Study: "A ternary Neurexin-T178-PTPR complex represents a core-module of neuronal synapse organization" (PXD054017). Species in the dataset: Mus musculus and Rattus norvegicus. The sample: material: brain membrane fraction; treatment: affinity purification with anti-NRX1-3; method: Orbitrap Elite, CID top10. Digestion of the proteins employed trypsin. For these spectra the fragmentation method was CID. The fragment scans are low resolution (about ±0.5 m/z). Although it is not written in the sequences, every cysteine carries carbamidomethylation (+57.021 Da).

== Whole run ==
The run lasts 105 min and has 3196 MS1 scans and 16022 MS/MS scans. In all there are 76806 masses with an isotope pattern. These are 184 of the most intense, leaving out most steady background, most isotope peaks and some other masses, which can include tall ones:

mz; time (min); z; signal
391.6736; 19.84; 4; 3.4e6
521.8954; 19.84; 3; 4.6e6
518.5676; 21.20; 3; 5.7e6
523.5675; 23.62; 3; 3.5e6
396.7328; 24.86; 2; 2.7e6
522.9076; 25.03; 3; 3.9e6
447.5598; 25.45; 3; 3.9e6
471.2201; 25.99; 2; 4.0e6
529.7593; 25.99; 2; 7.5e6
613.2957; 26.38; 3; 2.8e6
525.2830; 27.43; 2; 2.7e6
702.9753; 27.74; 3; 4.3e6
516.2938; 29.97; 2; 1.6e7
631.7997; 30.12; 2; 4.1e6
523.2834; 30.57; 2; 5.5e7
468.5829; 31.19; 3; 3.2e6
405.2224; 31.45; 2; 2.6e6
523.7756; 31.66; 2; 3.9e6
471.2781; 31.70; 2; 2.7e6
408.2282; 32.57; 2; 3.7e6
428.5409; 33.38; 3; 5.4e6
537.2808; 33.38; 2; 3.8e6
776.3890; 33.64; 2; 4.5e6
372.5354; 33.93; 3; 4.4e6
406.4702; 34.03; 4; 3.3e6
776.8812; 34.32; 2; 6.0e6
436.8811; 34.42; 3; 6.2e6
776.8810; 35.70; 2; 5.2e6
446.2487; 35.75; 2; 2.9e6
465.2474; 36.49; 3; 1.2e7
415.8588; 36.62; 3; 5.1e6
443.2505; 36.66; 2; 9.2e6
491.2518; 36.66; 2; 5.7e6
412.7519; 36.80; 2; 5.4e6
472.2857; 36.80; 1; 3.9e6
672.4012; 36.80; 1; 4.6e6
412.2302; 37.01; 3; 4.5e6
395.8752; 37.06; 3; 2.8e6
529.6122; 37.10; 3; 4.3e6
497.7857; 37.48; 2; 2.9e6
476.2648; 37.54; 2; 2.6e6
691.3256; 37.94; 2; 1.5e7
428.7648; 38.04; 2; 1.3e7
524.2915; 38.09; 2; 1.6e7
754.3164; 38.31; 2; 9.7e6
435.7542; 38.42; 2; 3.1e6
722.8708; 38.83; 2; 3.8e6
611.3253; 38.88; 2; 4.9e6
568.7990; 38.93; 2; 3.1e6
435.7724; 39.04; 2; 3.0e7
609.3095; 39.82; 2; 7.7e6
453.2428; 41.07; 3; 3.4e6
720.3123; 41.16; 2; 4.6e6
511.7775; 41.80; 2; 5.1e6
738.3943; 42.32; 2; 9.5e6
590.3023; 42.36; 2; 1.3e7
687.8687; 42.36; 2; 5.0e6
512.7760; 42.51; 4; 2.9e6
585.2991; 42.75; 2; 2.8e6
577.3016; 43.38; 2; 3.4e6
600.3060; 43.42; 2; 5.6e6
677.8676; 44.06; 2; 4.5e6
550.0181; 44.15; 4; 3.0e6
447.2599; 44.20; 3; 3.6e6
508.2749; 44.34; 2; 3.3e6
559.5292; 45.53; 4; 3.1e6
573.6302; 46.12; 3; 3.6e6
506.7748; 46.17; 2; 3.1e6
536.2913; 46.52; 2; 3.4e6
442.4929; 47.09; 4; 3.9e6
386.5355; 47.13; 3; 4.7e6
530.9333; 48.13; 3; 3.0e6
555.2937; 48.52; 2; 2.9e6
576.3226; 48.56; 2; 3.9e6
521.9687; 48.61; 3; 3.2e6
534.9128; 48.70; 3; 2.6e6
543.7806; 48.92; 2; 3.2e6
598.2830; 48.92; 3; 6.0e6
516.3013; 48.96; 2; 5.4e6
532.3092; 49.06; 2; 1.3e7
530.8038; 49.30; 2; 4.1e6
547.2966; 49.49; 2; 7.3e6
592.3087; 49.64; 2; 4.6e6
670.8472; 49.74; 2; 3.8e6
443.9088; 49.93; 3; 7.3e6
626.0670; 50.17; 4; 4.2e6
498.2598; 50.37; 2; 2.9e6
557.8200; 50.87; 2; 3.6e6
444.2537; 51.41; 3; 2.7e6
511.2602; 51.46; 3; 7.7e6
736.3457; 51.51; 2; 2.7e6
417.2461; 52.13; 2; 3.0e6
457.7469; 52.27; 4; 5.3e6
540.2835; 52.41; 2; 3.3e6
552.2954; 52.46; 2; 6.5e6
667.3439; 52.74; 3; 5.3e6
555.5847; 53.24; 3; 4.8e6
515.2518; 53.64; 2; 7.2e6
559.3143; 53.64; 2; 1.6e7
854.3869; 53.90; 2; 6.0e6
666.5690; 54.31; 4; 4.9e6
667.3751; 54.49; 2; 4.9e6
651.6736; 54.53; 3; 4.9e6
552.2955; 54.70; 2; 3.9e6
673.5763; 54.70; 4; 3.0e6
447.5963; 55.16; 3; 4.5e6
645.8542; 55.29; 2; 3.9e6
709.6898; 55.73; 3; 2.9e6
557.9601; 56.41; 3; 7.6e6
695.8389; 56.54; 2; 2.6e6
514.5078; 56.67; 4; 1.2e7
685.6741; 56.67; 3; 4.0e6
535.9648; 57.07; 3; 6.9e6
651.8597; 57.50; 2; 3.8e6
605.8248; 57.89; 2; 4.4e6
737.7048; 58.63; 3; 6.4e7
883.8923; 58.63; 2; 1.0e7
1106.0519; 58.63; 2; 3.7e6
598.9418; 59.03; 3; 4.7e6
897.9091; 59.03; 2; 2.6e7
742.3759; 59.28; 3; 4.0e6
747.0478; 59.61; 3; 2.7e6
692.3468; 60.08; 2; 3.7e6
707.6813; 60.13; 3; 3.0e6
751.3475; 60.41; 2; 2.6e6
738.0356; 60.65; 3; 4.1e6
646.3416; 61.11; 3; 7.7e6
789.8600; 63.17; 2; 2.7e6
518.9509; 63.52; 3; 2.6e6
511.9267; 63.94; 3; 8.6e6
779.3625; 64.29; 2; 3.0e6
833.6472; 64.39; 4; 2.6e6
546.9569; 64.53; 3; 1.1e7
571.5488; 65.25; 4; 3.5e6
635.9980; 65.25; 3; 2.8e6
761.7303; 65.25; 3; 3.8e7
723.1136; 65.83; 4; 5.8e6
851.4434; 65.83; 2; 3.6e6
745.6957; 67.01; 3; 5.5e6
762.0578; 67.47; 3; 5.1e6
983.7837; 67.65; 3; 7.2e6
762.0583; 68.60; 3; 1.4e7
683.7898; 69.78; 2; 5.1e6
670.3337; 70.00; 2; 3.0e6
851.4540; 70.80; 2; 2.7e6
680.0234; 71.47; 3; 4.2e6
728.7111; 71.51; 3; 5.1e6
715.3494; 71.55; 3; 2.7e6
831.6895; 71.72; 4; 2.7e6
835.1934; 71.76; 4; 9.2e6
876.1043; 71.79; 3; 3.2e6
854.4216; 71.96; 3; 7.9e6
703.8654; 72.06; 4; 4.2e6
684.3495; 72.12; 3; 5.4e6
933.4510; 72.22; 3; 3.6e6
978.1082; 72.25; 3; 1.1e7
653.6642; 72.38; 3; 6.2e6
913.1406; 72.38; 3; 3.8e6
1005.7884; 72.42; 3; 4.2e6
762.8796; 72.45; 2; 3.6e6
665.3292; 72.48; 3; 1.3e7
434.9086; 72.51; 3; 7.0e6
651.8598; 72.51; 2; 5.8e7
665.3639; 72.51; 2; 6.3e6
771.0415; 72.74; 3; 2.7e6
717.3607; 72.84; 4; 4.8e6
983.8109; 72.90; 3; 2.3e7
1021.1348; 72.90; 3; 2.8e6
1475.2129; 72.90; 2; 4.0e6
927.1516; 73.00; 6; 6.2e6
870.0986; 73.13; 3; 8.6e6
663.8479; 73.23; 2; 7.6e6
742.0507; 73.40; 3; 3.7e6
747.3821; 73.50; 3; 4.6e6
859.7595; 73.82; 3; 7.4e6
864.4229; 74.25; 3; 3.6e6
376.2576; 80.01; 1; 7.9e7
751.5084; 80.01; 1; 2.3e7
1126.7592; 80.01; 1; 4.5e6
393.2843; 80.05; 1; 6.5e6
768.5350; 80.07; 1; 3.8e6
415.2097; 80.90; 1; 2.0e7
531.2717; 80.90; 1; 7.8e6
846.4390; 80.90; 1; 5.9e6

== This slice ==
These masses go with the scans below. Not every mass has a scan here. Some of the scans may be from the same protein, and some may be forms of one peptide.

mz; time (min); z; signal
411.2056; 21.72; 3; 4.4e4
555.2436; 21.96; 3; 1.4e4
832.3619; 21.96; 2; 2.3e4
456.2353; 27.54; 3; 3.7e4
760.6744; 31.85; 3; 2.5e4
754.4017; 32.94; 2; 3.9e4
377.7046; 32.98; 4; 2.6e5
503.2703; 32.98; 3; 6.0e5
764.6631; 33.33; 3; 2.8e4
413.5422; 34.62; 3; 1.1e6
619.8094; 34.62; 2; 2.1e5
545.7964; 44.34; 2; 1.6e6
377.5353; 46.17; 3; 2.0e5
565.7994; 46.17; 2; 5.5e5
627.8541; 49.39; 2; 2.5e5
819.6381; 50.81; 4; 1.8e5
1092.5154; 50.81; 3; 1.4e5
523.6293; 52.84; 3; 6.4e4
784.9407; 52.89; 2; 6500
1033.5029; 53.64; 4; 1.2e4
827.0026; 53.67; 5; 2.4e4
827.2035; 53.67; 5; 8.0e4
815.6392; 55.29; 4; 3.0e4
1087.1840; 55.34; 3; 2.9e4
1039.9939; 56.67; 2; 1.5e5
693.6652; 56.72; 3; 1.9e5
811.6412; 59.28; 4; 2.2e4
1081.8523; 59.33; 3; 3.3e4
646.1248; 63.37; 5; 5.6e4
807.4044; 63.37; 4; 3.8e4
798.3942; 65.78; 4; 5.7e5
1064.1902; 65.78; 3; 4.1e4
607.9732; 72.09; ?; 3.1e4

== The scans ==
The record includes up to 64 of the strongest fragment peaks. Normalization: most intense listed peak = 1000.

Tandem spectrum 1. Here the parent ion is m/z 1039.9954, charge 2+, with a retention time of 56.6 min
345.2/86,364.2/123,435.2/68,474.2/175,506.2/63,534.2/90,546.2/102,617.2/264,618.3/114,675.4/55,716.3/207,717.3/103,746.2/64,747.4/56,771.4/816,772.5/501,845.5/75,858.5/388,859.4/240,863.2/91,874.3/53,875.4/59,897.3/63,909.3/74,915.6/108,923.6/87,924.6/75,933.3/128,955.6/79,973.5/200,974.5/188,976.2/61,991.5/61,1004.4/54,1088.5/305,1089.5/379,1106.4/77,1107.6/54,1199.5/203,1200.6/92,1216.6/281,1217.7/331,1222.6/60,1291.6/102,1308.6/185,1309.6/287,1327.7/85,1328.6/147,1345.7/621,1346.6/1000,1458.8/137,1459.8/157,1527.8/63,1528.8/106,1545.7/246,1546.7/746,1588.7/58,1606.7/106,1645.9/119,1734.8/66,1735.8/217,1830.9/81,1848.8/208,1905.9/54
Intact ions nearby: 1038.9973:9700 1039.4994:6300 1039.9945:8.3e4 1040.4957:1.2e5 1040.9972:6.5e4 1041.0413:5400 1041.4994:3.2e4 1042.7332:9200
Peaks accounted for: 345.2 -> y3, 474.2 -> y4, 771.4 -> y7, 858.5 -> y8, 973.5 -> y9, 1088.5 -> y10, 1216.6 -> y11, 1345.7 -> y12, 1458.8 -> y13, 1545.7 -> y14, 1004.4 -> y18²⁺, 364.2 -> b3, 435.2 -> b4, 534.2 -> b5, 991.5 -> b9, 1106.4 -> b10, 1308.6 -> b12, 1734.8 -> b16, 955.6 -> y9-H2O, 1199.5 -> y11-NH3, 1327.7 -> y12-H2O, 1328.6 -> y12-NH3, 1527.8 -> y14-H2O, 1528.8 -> y14-NH3, 716.3 -> b7-H2O, 845.5 -> b8-H2O, 1089.5 -> b10-NH3, 1291.6 -> b12-NH3, 1588.7 -> b15-NH3, 1830.9 -> b17-NH3, 506.2 -> a5, 717.3 -> b7-H2O isotope, 772.5 -> y7 isotope, 859.4 -> y8 isotope, 1107.6 -> b10 isotope, 1200.6 -> y11-NH3 isotope, 1459.8 -> y13 isotope
Call: AYEAVSIEQDDSPSLELGR, 99%
Protein: Leucine-rich repeat transmembrane neuronal protein 4 (Lrrtm4, Q80XG9)

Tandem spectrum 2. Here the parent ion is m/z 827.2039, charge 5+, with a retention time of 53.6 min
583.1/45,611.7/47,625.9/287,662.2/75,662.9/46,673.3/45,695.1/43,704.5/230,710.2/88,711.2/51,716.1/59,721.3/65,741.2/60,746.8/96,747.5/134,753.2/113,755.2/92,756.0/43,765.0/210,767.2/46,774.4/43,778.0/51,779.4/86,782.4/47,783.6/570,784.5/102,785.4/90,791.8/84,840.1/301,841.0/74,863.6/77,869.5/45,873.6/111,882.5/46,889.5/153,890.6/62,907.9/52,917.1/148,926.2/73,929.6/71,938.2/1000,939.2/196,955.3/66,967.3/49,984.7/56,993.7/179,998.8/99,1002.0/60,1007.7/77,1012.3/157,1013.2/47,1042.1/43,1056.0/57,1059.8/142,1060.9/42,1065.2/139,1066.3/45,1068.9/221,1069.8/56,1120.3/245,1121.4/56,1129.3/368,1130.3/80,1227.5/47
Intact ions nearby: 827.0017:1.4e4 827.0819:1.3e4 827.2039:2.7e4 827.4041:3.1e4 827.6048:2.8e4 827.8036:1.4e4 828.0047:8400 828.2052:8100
Peaks accounted for: 721.3 -> y6, 783.6 -> y13²⁺, 840.1 -> y14²⁺, 889.5 -> y15²⁺, 938.2 -> y16²⁺, 1059.8 -> y18²⁺, 1227.5 -> b10, 1065.2 -> b17²⁺, 1129.3 -> b18²⁺, 753.2 -> b18³⁺, 1120.3 -> b18-H2O²⁺, 704.5 -> y6-NH3 or b17-H2O³⁺, 755.2 -> y12²⁺ or y19-H2O³⁺
Call: ECEIPHHVKPLPYYSYDQPVIGYCQAHQPLHINK with an M+1 precursor, 90%
Protein: Leucine-rich repeat transmembrane neuronal protein 4 (Lrrtm4, Q80XG9)

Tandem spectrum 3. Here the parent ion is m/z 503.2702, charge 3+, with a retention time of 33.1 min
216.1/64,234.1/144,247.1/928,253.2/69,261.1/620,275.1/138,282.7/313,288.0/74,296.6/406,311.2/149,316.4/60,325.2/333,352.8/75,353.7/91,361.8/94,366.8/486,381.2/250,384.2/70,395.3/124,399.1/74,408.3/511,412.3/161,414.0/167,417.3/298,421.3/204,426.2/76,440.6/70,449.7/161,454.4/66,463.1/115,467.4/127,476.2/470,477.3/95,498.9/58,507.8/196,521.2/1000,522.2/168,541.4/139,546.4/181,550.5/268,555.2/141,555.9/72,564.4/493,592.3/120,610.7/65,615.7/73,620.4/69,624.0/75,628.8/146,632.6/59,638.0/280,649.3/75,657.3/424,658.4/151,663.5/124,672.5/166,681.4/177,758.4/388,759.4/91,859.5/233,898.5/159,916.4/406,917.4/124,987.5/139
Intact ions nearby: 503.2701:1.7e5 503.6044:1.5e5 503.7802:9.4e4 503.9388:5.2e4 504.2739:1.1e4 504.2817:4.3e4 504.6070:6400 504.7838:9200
Peaks accounted for: 234.1 -> y2, 381.2 -> y3, 657.3 -> y5, 758.4 -> y6, 859.5 -> y7, 916.4 -> y8, 987.5 -> y9, 384.2 -> b4, 521.2 -> b5, 261.1 -> b5²⁺, 592.3 -> b6, 296.6 -> b6²⁺, 649.3 -> b7, 325.2 -> b7²⁺, 426.2 -> b9²⁺, 507.8 -> b10²⁺, 564.4 -> b11²⁺, 638.0 -> b12²⁺, 681.4 -> b13²⁺, 216.1 -> y2-H2O, 476.2 -> y4-H2O, 421.3 -> y7-H2O²⁺, 898.5 -> y8-H2O, 449.7 -> y8-H2O²⁺, 610.7 -> y12-H2O²⁺, 253.2 -> b2-NH3, 366.8 -> b8-H2O²⁺, 417.3 -> b9-H2O²⁺, 498.9 -> b10-H2O²⁺, 628.8 -> b12-H2O²⁺, 672.5 -> b13-H2O²⁺, 477.3 -> y4-H2O isotope, 522.2 -> b5 isotope, 658.4 -> y5 isotope, 759.4 -> y6 isotope, 917.4 -> y8 isotope
Call: LRGGHAGTTYIFSK, 99%
Protein: Neurexin-1-beta (Nrxn1, P0DI97)

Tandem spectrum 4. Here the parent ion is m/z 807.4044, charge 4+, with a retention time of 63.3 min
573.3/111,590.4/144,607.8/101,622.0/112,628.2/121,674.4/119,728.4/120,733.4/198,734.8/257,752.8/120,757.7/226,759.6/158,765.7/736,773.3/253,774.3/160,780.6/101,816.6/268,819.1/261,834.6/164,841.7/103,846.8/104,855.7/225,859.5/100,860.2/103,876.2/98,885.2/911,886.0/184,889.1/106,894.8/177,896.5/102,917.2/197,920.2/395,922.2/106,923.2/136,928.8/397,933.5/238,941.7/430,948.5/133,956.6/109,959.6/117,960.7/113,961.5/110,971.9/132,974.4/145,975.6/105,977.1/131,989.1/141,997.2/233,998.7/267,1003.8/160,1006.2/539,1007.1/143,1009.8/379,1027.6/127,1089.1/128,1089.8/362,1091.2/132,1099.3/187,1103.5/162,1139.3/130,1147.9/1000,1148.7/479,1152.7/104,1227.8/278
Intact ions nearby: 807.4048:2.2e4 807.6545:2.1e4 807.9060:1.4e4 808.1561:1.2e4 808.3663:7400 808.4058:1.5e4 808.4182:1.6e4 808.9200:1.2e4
Peaks accounted for: 859.5 -> y7, 974.4 -> y8, 1103.5 -> y9, 816.6 -> y14²⁺, 885.2 -> y15²⁺, 941.7 -> y16²⁺, 1099.3 -> y18²⁺, 1147.9 -> y19²⁺, 765.7 -> y19³⁺, 1227.8 -> y20²⁺, 928.8 -> y23³⁺, 1009.8 -> y25³⁺, 674.4 -> b6, 933.5 -> b8, 773.3 -> b7 or y13²⁺, 1006.2 -> y17²⁺ or b17²⁺
Call: SIDKTEVCPWEIHSQSLLEDENRLISK, 99%
Protein: Metabotropic glycine receptor (Gpr158, Q8C419)

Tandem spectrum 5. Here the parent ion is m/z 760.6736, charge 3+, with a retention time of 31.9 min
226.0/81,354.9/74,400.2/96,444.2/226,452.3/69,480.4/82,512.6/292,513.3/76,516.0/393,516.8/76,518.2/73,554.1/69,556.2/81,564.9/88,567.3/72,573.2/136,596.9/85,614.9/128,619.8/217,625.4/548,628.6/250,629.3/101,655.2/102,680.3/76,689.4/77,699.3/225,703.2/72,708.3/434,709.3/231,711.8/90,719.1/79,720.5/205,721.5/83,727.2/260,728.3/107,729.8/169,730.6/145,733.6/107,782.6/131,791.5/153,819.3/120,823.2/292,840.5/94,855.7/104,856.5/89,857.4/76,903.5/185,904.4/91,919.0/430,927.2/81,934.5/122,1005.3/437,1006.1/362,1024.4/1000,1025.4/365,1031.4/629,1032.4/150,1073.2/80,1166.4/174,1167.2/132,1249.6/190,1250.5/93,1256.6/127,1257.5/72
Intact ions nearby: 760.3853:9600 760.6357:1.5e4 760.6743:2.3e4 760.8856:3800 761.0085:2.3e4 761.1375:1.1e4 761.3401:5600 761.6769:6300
Peaks accounted for: 567.3 -> y5, 727.2 -> y6, 840.5 -> y7, 1024.4 -> y9, 1249.6 -> y11, 625.4 -> y11²⁺, 689.4 -> y12²⁺, 791.5 -> y14²⁺, 919.0 -> y17²⁺, 1005.3 -> y19²⁺, 444.2 -> b4, 699.3 -> b7, 903.5 -> b9, 452.3 -> b9²⁺, 1031.4 -> b10, 516.0 -> b10²⁺, 564.9 -> b11²⁺, 1256.6 -> b12, 629.3 -> b12²⁺, 680.3 -> y12-H2O²⁺, 619.8 -> b12-H2O²⁺, 711.8 -> b14-H2O²⁺, 556.2 -> b11-NH3²⁺ or b11-H2O²⁺, 728.3 -> y6 isotope, 904.4 -> b9 isotope, 1025.4 -> y9 isotope, 1032.4 -> b10 isotope, 1250.5 -> y11 isotope, 1257.5 -> b12 isotope
Call: DRTAPSAGM(ox)QPQPSLCSSAM(ox)R, 99%
Protein: calcium/calmodulin-dependent protein kinase (Camk2g, A0A2I3BQP6)

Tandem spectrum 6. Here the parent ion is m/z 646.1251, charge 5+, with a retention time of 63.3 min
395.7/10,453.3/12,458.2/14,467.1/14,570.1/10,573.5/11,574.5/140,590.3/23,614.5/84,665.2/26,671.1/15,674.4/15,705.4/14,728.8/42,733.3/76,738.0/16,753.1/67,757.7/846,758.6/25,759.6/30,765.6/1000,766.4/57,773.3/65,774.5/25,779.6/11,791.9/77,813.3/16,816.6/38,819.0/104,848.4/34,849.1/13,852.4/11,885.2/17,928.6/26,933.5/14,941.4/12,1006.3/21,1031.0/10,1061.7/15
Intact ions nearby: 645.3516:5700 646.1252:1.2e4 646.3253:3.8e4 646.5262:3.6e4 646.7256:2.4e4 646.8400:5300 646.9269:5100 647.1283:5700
The same neutral mass as scan 4, in a different charge state and at about the same time. Recurring here: scan 4's y14²⁺, y19³⁺ and y23³⁺.
Peaks accounted for: 816.6 -> y14²⁺, 733.3 -> y18³⁺, 765.6 -> y19³⁺, 819.0 -> y20³⁺, 928.6 -> y23³⁺, 773.3 -> b7, 774.5 -> b7 isotope
Call: SIDKTEVCPWEIHSQSLLEDENRLISK, 90%
Protein: Metabotropic glycine receptor (Gpr158, Q8C419)

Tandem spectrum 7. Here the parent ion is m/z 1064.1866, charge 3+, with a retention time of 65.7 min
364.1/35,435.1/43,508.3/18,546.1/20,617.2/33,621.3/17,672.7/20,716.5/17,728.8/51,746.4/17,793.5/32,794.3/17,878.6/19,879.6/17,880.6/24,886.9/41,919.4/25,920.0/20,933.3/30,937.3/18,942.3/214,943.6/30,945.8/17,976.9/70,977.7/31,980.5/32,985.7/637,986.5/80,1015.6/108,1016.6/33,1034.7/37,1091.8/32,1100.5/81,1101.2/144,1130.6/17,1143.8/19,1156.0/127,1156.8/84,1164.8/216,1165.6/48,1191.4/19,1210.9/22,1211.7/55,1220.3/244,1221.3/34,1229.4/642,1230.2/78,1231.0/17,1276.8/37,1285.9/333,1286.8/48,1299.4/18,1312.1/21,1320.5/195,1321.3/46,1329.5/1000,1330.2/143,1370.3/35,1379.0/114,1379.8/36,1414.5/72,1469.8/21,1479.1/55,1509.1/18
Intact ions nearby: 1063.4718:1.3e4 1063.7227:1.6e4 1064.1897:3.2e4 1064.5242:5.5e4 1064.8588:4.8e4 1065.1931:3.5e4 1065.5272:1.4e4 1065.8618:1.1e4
Peaks accounted for: 1015.6 -> y9, 793.5 -> y14²⁺, 942.3 -> y17²⁺, 985.7 -> y18²⁺, 1100.5 -> y20²⁺, 1164.8 -> y21²⁺, 1229.4 -> y22²⁺, 1285.9 -> y23²⁺, 1329.5 -> y24²⁺, 1379.0 -> y25²⁺, 1414.5 -> y26²⁺, 1479.1 -> y27²⁺, 364.1 -> b3, 435.1 -> b4, 621.3 -> b6, 1220.3 -> y22-H2O²⁺, 1276.8 -> y23-H2O²⁺, 1469.8 -> y27-H2O²⁺, 1156.0 -> y21-H2O²⁺ or y21-NH3²⁺, 1320.5 -> y24-H2O²⁺ or y24-NH3²⁺, 1016.6 -> y9 isotope
Call: AYEAVSIEQDDSPSLELGRDHSFIATIAR, 99%
Protein: Leucine-rich repeat transmembrane neuronal protein 4 (Lrrtm4, Q80XG9)

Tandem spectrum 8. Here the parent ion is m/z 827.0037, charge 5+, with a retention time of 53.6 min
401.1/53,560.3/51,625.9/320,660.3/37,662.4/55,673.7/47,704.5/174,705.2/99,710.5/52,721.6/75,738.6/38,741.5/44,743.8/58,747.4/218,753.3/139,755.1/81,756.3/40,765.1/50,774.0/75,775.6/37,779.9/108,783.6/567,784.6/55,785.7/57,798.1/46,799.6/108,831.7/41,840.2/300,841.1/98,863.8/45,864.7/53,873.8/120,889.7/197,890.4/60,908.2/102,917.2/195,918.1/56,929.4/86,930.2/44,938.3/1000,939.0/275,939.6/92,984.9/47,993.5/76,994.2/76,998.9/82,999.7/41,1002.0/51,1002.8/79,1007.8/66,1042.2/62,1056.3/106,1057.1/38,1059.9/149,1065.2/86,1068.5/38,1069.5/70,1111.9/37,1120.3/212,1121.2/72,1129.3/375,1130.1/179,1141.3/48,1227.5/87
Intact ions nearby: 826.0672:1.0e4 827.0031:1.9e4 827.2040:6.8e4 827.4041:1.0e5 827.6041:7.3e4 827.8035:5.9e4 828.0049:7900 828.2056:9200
Peaks accounted for: 721.6 -> y6, 783.6 -> y13²⁺, 840.2 -> y14²⁺, 889.7 -> y15²⁺, 938.3 -> y16²⁺, 1002.0 -> y17²⁺, 1059.9 -> y18²⁺, 1141.3 -> y19²⁺, 1227.5 -> b10, 1065.2 -> b17²⁺, 1129.3 -> b18²⁺, 753.3 -> b18³⁺, 401.1 -> b3-H2O, 755.1 -> y12²⁺ or y19-H2O³⁺
Call: ECEIPHHVKPLPYYSYDQPVIGYCQAHQPLHINK, 90%
Protein: Leucine-rich repeat transmembrane neuronal protein 4 (Lrrtm4, Q80XG9)

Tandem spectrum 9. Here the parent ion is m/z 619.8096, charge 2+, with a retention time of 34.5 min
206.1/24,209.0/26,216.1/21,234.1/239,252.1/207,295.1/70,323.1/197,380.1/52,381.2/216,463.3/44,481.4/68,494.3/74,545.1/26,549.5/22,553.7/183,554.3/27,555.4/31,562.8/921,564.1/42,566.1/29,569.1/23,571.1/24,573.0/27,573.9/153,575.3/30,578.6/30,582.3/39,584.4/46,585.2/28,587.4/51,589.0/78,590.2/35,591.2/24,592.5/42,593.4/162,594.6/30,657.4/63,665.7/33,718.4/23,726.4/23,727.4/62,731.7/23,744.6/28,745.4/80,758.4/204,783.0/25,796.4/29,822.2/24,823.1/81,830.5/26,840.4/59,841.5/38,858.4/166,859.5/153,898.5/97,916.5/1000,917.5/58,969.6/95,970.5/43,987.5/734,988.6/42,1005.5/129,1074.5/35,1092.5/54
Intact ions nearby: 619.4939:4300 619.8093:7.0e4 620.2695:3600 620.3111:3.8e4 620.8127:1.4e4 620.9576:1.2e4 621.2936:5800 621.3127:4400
Relative to scan 3, the neutral mass is about 269.18 Da lighter. Shared peaks include scan 3's y3, y5, y6, y7, y8 and y9. Moved by the same mass: scan 3's b5 to 252.1 (b3 here), b6 to 323.1 (b4 here), b7 to 380.1 (b5 here).
Peaks accounted for: 381.2 -> y3, 494.3 -> y4, 657.4 -> y5, 758.4 -> y6, 859.5 -> y7, 916.5 -> y8, 987.5 -> y9, 562.8 -> y10²⁺, 252.1 -> b3, 323.1 -> b4, 380.1 -> b5, 481.4 -> b6, 582.3 -> b7, 745.4 -> b8, 858.4 -> b9, 1005.5 -> b10, 1092.5 -> b11, 216.1 -> y2-H2O, 898.5 -> y8-H2O, 969.6 -> y9-H2O, 553.7 -> y10-H2O²⁺, 463.3 -> b6-H2O, 840.4 -> b9-H2O, 1074.5 -> b11-H2O, 295.1 -> a4, 234.1 -> y2 or b3-H2O, 917.5 -> y8 isotope, 988.6 -> y9 isotope
Call: GGHAGTTYIFSK, 99%
Protein: Neurexin-1-beta (Nrxn1, P0DI97)

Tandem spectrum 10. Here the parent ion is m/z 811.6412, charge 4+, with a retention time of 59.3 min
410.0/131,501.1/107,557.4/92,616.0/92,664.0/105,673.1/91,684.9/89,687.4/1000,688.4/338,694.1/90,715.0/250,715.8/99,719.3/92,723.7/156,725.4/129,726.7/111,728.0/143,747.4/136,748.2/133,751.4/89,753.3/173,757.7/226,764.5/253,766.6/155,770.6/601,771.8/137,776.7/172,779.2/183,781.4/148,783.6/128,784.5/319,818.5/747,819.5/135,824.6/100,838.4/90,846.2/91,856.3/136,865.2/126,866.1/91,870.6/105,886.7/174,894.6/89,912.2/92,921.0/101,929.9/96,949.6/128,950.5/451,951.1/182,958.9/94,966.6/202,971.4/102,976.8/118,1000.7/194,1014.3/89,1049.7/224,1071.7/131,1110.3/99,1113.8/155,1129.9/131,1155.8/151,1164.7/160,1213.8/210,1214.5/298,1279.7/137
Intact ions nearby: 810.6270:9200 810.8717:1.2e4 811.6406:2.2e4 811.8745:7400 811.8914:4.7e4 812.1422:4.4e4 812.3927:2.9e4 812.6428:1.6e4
Peaks accounted for: 687.4 -> y6, 818.5 -> y7, 410.0 -> y7²⁺, 673.1 -> y12²⁺, 929.9 -> y17²⁺, 1000.7 -> b10, 557.4 -> b11²⁺, 694.1 -> b14²⁺, 886.7 -> b18²⁺, 950.5 -> b19²⁺, 1049.7 -> b21²⁺, 1213.8 -> b24²⁺, 784.5 -> b16-H2O²⁺, 688.4 -> y6 isotope, 819.5 -> y7 isotope
Call: AADGPGDRFIIGESQAGEQPTQTVMPGQVMR, 90%
Protein: Gephyrin (Gphn, Q8BUV3)

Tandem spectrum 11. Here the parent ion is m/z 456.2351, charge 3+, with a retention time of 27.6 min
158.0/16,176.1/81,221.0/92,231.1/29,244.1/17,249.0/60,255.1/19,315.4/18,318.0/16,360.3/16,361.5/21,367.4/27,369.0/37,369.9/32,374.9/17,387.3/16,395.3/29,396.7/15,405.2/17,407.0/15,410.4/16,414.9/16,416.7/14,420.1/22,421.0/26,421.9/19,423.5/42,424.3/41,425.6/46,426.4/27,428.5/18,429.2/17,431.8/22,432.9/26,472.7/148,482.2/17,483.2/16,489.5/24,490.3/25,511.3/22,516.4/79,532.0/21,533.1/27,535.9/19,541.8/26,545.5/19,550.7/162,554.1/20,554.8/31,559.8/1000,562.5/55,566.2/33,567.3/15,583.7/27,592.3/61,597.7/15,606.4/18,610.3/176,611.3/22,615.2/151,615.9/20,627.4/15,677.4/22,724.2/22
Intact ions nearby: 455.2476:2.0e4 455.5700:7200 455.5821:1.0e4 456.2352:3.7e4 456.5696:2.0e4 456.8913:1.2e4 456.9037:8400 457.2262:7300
Peaks accounted for: 677.4 -> y6, 472.7 -> y9²⁺, 516.4 -> y10²⁺, 559.8 -> y11²⁺, 610.3 -> y12²⁺, 249.0 -> b2, 550.7 -> y11-H2O²⁺, 221.0 -> a2 or y6-NH3³⁺
Call: FTSSPGLSTEGKR, 99%
Protein: Calcium/calmodulin dependent serine protein kinase (Cask, A0A8I6APQ1, Rattus norvegicus)

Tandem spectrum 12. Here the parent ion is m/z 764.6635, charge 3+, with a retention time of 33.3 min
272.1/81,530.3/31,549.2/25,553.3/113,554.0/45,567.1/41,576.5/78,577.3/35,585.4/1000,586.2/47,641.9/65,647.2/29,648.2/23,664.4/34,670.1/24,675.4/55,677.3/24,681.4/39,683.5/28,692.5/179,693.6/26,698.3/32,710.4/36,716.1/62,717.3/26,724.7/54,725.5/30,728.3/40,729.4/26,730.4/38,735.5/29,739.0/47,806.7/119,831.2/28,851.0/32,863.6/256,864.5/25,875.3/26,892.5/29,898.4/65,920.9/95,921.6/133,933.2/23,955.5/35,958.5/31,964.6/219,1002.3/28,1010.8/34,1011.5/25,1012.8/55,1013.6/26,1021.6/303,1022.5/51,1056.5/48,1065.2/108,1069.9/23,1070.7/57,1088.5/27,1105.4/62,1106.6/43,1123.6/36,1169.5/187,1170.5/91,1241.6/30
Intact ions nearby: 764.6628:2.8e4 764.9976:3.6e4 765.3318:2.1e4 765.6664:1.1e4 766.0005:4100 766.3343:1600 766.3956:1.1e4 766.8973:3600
Peaks accounted for: 272.1 -> y2, 530.3 -> y4, 677.3 -> y5, 958.5 -> y8, 1169.5 -> y10, 585.4 -> y10²⁺, 641.9 -> y11²⁺, 692.5 -> y12²⁺, 806.7 -> y14²⁺, 863.6 -> y15²⁺, 920.9 -> y16²⁺, 964.6 -> y17²⁺, 1021.6 -> y18²⁺, 1065.2 -> y19²⁺, 567.1 -> b5, 1123.6 -> b10, 549.2 -> b5-H2O, 553.3 -> b10-H2O²⁺, 1170.5 -> y10 isotope
Call: YSNSDNVETIPNSGHM(ox)EEPR, 99%
Protein: Metabotropic glycine receptor (Gpr158, Q8C419)

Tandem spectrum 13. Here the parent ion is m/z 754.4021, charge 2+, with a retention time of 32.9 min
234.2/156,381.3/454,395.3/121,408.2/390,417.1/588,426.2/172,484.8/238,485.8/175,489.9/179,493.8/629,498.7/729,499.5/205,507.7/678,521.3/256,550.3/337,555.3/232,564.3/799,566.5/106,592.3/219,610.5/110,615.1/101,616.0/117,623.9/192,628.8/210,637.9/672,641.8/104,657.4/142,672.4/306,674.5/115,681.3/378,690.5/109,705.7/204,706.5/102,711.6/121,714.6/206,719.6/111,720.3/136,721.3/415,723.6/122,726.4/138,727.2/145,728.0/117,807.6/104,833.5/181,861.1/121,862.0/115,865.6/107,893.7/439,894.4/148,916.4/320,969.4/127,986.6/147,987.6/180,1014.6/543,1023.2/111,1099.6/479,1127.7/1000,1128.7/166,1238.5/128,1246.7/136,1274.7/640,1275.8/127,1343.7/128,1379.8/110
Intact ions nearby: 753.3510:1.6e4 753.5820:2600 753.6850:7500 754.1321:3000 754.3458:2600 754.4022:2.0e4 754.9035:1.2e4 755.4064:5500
The same neutral mass as scan 3, at another charge and at about the same time. Recurring here: that scan's b10²⁺, b12²⁺, b13²⁺, y2, y3, y5, y8 and y9.
Peaks accounted for: 234.2 -> y2, 381.3 -> y3, 657.4 -> y5, 916.4 -> y8, 987.6 -> y9, 1238.5 -> y12, 521.3 -> b5, 592.3 -> b6, 426.2 -> b9²⁺, 1014.6 -> b10, 507.7 -> b10²⁺, 1127.7 -> b11, 1274.7 -> b12, 637.9 -> b12²⁺, 681.3 -> b13²⁺, 833.5 -> b9-H2O, 1343.7 -> b13-H2O, 986.6 -> a10, 1246.7 -> a12, 564.3 -> a6 or b11²⁺, 1128.7 -> b11 isotope, 1275.8 -> b12 isotope
Call: LRGGHAGTTYIFSK, 99%
Protein: Neurexin-1-beta (Nrxn1, P0DI97)

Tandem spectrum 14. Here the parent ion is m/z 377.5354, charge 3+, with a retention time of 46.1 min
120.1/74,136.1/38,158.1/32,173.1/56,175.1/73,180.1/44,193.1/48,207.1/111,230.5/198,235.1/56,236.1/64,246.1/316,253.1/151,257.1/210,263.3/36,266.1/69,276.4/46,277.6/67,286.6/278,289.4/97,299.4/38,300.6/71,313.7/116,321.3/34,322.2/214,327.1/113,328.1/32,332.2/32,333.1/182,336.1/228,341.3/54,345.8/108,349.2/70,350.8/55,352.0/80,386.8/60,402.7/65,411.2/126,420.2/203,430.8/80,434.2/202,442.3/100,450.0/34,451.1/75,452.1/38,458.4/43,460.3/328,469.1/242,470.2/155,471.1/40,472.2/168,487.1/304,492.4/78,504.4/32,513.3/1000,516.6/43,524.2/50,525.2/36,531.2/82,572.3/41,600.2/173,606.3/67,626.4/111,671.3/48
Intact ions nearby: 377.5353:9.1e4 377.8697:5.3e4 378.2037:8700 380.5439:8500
Peaks accounted for: 175.1 -> y1, 246.1 -> y2, 460.3 -> y4, 531.2 -> y5, 266.1 -> y5²⁺, 253.1 -> b2, 487.1 -> b4, 600.2 -> b5, 300.6 -> b5²⁺, 671.3 -> b6, 336.1 -> b6²⁺, 442.3 -> y4-H2O, 257.1 -> y5-H2O²⁺, 626.4 -> y6-H2O, 313.7 -> y6-H2O²⁺, 430.8 -> y8-H2O²⁺, 469.1 -> b4-H2O, 327.1 -> b6-H2O²⁺, 434.2 -> b8-H2O²⁺, 120.1 -> Imm-F
Call: DHSFIATIAR, 99%
Protein: Leucine-rich repeat transmembrane neuronal protein 4 (Lrrtm4, Q80XG9)

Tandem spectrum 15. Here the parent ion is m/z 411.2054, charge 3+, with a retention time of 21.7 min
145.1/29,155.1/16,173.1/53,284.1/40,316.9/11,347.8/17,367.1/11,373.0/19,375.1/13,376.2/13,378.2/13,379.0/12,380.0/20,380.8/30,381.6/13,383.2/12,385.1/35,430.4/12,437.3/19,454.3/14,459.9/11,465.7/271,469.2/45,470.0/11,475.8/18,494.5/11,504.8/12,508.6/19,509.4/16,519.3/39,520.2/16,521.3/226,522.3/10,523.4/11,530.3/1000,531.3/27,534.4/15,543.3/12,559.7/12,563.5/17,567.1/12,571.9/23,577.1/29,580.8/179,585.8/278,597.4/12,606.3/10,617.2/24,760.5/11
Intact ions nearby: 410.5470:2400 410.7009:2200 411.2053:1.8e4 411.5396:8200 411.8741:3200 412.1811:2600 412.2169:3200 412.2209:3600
Peaks accounted for: 469.2 -> y4, 380.8 -> y6²⁺, 530.3 -> y9²⁺, 580.8 -> y10²⁺, 173.1 -> b2, 521.3 -> y9-H2O²⁺, 571.9 -> y10-H2O²⁺, 617.2 -> b6-H2O, 145.1 -> a2, 465.7 -> y8²⁺ or b9-H2O²⁺
Call: ATEGLYQANHK, 99%
Protein: Metabotropic glycine receptor (Gpr158, Q8C419)

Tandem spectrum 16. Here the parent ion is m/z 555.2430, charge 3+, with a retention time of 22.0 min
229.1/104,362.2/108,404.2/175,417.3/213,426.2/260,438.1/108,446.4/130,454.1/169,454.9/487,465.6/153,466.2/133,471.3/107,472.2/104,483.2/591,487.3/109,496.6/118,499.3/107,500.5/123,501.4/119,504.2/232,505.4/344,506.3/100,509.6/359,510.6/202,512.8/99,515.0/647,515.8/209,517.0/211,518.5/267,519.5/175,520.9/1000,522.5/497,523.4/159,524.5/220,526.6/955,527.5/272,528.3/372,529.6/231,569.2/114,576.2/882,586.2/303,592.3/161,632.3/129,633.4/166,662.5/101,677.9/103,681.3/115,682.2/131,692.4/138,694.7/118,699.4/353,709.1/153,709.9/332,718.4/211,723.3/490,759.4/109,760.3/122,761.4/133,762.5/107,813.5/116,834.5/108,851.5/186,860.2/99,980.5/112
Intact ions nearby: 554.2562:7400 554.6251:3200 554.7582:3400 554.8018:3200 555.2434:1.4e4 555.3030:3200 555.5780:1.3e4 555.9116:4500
Peaks accounted for: 404.2 -> y3, 576.2 -> y5, 723.3 -> y6, 851.5 -> y7, 426.2 -> y7²⁺, 483.2 -> y8²⁺, 718.4 -> y12²⁺, 229.1 -> b2, 586.2 -> b5, 699.4 -> b6, 813.5 -> b7, 471.3 -> b8²⁺, 759.4 -> b13²⁺, 454.1 -> b4-H2O, 569.2 -> b5-NH3, 681.3 -> b6-H2O
Call: VENENLNQM(ox)GDQEK, 99%
Protein: Metabotropic glycine receptor (Gpr158, Q8C419)

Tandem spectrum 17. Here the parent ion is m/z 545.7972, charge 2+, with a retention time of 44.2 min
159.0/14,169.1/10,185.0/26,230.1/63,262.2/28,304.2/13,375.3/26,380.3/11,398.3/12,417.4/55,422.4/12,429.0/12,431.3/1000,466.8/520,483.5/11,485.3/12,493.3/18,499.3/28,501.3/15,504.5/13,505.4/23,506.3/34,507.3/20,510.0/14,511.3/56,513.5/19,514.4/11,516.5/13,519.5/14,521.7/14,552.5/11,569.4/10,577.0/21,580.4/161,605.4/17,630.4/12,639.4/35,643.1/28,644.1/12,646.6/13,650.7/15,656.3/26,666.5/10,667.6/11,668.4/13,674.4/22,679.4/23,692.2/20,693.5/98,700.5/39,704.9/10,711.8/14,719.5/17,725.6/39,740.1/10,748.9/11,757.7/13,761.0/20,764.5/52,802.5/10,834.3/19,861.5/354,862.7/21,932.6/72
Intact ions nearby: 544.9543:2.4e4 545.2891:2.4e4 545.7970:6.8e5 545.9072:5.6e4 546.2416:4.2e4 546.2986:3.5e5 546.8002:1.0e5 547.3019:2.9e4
Peaks accounted for: 417.4 -> y3, 580.4 -> y4, 693.5 -> y5, 764.5 -> y6, 861.5 -> y7, 431.3 -> y7²⁺, 932.6 -> y8, 466.8 -> y8²⁺, 230.1 -> b3, 511.3 -> b6, 674.4 -> b7, 656.3 -> b7-H2O, 862.7 -> y7 isotope
Call: SAAPAIYLER, 99%
Protein: Leucine-rich repeat transmembrane neuronal protein 4 (Lrrtm4, Q80XG9)

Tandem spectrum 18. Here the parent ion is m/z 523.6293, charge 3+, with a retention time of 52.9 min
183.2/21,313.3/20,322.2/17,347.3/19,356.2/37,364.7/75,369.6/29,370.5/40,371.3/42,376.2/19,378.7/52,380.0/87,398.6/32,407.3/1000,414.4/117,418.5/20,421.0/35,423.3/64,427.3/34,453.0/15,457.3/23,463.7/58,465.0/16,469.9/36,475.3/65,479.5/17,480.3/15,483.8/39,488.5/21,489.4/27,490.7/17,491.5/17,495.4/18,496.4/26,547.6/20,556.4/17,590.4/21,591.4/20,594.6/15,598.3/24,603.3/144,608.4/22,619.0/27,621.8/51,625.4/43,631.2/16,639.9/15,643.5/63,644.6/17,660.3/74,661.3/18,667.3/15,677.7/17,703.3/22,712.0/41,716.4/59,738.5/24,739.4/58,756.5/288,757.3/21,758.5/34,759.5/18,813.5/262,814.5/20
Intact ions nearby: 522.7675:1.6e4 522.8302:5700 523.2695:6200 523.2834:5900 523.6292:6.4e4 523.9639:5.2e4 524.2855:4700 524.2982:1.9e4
Peaks accounted for: 475.3 -> y4, 603.3 -> y5, 716.4 -> y6, 813.5 -> y7, 407.3 -> y7²⁺, 643.5 -> b5, 756.5 -> b6, 378.7 -> b6²⁺, 427.3 -> b7²⁺, 483.8 -> b8²⁺, 712.0 -> b12²⁺, 457.3 -> y4-H2O, 625.4 -> b5-H2O, 644.6 -> b5 isotope, 757.3 -> b6 isotope, 814.5 -> y7 isotope
Call: WKQLSLPLQEAQK, 99%
Protein: AP-2 complex subunit alpha-1 (Ap2a1, P17426)

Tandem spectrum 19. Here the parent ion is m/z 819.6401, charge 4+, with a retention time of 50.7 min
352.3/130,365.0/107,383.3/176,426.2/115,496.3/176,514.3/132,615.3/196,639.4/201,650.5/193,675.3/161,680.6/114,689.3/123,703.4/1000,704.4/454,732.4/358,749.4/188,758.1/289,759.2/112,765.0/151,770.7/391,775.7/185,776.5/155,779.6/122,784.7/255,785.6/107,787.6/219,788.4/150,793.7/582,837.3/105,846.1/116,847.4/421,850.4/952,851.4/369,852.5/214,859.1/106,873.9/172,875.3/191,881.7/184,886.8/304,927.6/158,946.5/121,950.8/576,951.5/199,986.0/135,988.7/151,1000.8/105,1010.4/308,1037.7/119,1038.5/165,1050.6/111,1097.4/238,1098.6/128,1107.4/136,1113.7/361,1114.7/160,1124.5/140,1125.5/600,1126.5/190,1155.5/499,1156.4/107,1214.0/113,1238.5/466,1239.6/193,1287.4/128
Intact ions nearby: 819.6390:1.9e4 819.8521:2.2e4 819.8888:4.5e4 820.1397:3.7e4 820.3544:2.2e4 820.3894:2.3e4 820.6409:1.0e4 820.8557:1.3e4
Relative to scan 10, this peptide measures about 32.00 Da heavier. Shared peaks include scan 10's b18²⁺, b19²⁺ and b24²⁺. Moved by the same mass: scan 10's y7 to 850.4.
Peaks accounted for: 703.4 -> y6, 352.3 -> y6²⁺, 850.4 -> y7, 1050.6 -> y9, 846.1 -> y15²⁺, 881.7 -> y16²⁺, 650.5 -> b13²⁺, 758.1 -> b15²⁺, 793.7 -> b16²⁺, 886.8 -> b18²⁺, 950.8 -> b19²⁺, 1214.0 -> b24²⁺, 1287.4 -> b25²⁺, 1113.7 -> b22²⁺ or b11, 704.4 -> y6 isotope, 851.4 -> y7 isotope
Call: AADGPGDRFIIGESQAGEQPTQTVM(ox)PGQVM(ox)R, 90%
Protein: Gephyrin (Gphn, Q8BUV3)

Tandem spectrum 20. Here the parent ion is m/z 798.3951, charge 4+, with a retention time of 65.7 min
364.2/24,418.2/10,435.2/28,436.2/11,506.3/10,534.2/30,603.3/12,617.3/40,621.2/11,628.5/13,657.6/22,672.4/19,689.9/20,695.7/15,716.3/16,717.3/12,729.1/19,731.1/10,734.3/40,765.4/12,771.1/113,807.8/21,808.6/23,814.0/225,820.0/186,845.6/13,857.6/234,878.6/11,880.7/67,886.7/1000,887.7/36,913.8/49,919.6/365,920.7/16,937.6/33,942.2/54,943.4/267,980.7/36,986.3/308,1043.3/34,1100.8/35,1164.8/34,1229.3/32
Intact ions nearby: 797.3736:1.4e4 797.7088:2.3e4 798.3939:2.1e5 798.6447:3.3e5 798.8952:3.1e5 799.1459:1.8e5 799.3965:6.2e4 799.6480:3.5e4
The same neutral mass as scan 7, in a different charge state and at about the same time. Shared peaks include that scan's b3, b4, y17²⁺, y20²⁺, y21²⁺ and y22²⁺.
Peaks accounted for: 942.2 -> y17²⁺, 657.6 -> y18³⁺, 1043.3 -> y19²⁺, 1100.8 -> y20²⁺, 1164.8 -> y21²⁺, 1229.3 -> y22²⁺, 820.0 -> y22³⁺, 857.6 -> y23³⁺, 886.7 -> y24³⁺, 919.6 -> y25³⁺, 943.4 -> y26³⁺, 986.3 -> y27³⁺, 364.2 -> b3, 435.2 -> b4, 534.2 -> b5, 734.3 -> b7, 814.0 -> y22-H2O³⁺, 771.1 -> y21-H2O³⁺ or y21-NH3³⁺, 436.2 -> b4 isotope
Call: AYEAVSIEQDDSPSLELGRDHSFIATIAR, 99%
Protein: Leucine-rich repeat transmembrane neuronal protein 4 (Lrrtm4, Q80XG9)

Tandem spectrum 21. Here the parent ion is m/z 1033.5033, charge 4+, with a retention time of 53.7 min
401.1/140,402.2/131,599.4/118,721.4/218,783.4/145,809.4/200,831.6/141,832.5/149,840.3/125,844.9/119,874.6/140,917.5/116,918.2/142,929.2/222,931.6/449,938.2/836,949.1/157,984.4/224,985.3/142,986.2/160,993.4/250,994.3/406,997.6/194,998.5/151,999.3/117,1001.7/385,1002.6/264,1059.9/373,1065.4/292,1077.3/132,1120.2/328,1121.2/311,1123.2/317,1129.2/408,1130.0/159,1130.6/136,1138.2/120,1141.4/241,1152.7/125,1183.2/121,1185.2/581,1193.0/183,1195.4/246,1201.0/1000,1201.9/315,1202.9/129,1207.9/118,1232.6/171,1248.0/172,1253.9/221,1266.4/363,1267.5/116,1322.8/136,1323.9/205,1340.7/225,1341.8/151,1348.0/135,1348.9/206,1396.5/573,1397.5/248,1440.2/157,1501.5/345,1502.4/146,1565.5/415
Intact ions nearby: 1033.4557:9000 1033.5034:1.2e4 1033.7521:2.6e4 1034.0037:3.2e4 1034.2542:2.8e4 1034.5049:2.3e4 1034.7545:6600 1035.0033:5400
Same neutral mass as scan 8, at another charge and at about the same time. The peaks in common include that scan's b17²⁺, b18²⁺, y6, y13²⁺, y16²⁺, y18²⁺ and y19²⁺.
Peaks accounted for: 721.4 -> y6, 986.2 -> y8, 783.4 -> y13²⁺, 938.2 -> y16²⁺, 1059.9 -> y18²⁺, 1141.4 -> y19²⁺, 1266.4 -> y21²⁺, 1348.0 -> y22²⁺, 1396.5 -> y23²⁺, 1501.5 -> y25²⁺, 1340.7 -> b11, 1065.4 -> b17²⁺, 1129.2 -> b18²⁺, 1565.5 -> y26²⁺ or y13, 1341.8 -> b11 isotope
Call: ECEIPHHVKPLPYYSYDQPVIGYCQAHQPLHINK, 99%
Protein: Leucine-rich repeat transmembrane neuronal protein 4 (Lrrtm4, Q80XG9)

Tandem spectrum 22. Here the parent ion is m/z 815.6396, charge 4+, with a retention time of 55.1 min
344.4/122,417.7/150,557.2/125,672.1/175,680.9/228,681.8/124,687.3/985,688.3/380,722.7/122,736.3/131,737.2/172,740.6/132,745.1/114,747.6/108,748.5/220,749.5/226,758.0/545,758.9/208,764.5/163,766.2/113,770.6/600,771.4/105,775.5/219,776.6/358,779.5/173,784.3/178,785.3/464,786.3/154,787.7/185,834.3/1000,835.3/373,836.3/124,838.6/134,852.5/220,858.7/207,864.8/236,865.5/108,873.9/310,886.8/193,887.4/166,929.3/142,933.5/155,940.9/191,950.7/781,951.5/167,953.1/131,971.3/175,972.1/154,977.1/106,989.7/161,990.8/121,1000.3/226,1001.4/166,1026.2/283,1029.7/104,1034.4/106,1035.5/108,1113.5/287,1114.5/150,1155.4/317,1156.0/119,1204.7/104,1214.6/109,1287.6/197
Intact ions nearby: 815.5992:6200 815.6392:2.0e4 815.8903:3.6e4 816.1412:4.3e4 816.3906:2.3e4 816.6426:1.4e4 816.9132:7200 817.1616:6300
Relative to scan 19, the neutral mass is about 16.00 Da lighter. Recurring here: that scan's b15²⁺ and b19²⁺. Moved by the same mass, divided by the ion's charge: scan 19's y6 to 687.3, y6²⁺ to 344.4, y7 to 834.3, y9 to 1034.4, y16²⁺ to 873.9.
Peaks accounted for: 687.3 -> y6, 344.4 -> y6²⁺, 834.3 -> y7, 417.7 -> y7²⁺, 933.5 -> y8, 1034.4 -> y9, 680.9 -> y12²⁺, 745.1 -> y13²⁺, 873.9 -> y16²⁺, 887.4 -> b9, 1000.3 -> b10, 758.0 -> b15²⁺, 950.7 -> b19²⁺, 1204.7 -> b24-H2O²⁺, 1113.5 -> b11 or b22²⁺, 688.3 -> y6 isotope, 835.3 -> y7 isotope, 1001.4 -> b10 isotope
Call: AADGPGDRFIIGESQAGEQPTQTVM(ox)PGQVMR, 85%
Protein: Gephyrin (Gphn, Q8BUV3)

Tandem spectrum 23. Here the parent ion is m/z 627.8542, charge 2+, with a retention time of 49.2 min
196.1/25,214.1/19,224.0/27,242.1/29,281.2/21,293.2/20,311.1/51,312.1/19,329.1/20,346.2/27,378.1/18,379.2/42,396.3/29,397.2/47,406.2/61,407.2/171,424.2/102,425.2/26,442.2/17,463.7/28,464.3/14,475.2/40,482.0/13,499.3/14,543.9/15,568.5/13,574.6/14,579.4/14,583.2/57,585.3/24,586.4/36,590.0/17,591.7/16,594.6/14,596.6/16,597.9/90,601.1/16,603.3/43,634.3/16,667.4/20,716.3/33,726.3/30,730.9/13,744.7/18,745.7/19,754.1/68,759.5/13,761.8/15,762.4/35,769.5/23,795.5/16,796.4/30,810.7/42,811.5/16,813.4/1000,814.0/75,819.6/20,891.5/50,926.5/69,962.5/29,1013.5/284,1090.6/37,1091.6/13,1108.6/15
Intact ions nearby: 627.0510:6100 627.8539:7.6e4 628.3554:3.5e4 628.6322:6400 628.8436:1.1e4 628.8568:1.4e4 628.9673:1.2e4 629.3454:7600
Compared with scan 18, this peptide measures about 314.17 Da lighter. Shared peaks include scan 18's y4, y5, y6, y7 and y7²⁺.
Peaks accounted for: 346.2 -> y3, 475.2 -> y4, 603.3 -> y5, 716.3 -> y6, 813.4 -> y7, 407.2 -> y7²⁺, 926.5 -> y8, 463.7 -> y8²⁺, 1013.5 -> y9, 242.1 -> b2, 585.3 -> y5-H2O, 796.4 -> y7-NH3, 311.1 -> b3-H2O, 424.2 -> b4-H2O, 762.4 -> b7-H2O, 891.5 -> b8-H2O, 962.5 -> b9-H2O, 1090.6 -> b10-H2O
Call: QLSLPLQEAQK, 99%
Protein: AP-2 complex subunit alpha-1 (Ap2a1, P17426)

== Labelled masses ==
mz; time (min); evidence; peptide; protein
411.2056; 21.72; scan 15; ATEGLYQANHK; Gpr158
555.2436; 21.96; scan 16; VENENLNQM(ox)GDQEK; Gpr158
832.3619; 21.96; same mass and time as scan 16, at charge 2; VENENLNQM(ox)GDQEK; Gpr158
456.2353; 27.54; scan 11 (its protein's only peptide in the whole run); FTSSPGLSTEGKR; Cask (rests on one peptide)
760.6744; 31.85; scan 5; DRTAPSAGM(ox)QPQPSLCSSAM(ox)R; Camk2g
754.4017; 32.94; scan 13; LRGGHAGTTYIFSK; Nrxn1
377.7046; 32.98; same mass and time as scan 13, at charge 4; LRGGHAGTTYIFSK; Nrxn1
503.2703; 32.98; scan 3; LRGGHAGTTYIFSK; Nrxn1
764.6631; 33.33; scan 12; YSNSDNVETIPNSGHM(ox)EEPR; Gpr158
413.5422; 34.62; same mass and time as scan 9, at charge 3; GGHAGTTYIFSK; Nrxn1
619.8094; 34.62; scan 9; GGHAGTTYIFSK; Nrxn1
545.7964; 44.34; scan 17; SAAPAIYLER; Lrrtm4
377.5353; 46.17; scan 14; DHSFIATIAR; Lrrtm4
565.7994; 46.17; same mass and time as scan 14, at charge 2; DHSFIATIAR; Lrrtm4
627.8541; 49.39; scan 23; QLSLPLQEAQK; Ap2a1
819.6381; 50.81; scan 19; AADGPGDRFIIGESQAGEQPTQTVM(ox)PGQVM(ox)R; Gphn
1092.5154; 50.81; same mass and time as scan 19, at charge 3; AADGPGDRFIIGESQAGEQPTQTVM(ox)PGQVM(ox)R; Gphn
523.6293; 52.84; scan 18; WKQLSLPLQEAQK; Ap2a1
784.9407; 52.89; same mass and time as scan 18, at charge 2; WKQLSLPLQEAQK; Ap2a1
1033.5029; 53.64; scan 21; ECEIPHHVKPLPYYSYDQPVIGYCQAHQPLHINK; Lrrtm4
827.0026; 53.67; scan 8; ECEIPHHVKPLPYYSYDQPVIGYCQAHQPLHINK; Lrrtm4
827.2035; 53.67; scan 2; ECEIPHHVKPLPYYSYDQPVIGYCQAHQPLHINK with an M+1 precursor; Lrrtm4
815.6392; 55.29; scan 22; AADGPGDRFIIGESQAGEQPTQTVM(ox)PGQVMR; Gphn
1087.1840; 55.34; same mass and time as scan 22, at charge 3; AADGPGDRFIIGESQAGEQPTQTVM(ox)PGQVMR; Gphn
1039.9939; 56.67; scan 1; AYEAVSIEQDDSPSLELGR; Lrrtm4
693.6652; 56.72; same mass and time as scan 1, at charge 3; AYEAVSIEQDDSPSLELGR; Lrrtm4
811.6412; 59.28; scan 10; AADGPGDRFIIGESQAGEQPTQTVMPGQVMR; Gphn
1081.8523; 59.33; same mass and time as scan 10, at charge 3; AADGPGDRFIIGESQAGEQPTQTVMPGQVMR; Gphn
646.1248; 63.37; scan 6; SIDKTEVCPWEIHSQSLLEDENRLISK; Gpr158
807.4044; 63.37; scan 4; SIDKTEVCPWEIHSQSLLEDENRLISK; Gpr158
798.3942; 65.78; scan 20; AYEAVSIEQDDSPSLELGRDHSFIATIAR; Lrrtm4
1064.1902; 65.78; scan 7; AYEAVSIEQDDSPSLELGRDHSFIATIAR; Lrrtm4
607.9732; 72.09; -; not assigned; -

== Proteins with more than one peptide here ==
- Scans 1, 2, 7, 8, 14, 17, 20 and 21: 5 peptides of Leucine-rich repeat transmembrane neuronal protein 4 (Lrrtm4, Q80XG9). These scans cover residues 515-587 of its 590 residues.
- Scans 3, 9 and 13: 2 peptides of Neurexin-1-beta (Nrxn1, P0DI97). These scans cover residues 78-91 of its 468 residues.
- Scans 4, 6, 12, 15 and 16: 4 peptides of Metabotropic glycine receptor (Gpr158, Q8C419). These scans cover residues 943-962, 1048-1085 and 1123-1136 of its 1200 residues.
- Scans 18 and 23: 2 peptides of AP-2 complex subunit alpha-1 (Ap2a1, P17426). These scans cover residues 879-891 of its 977 residues.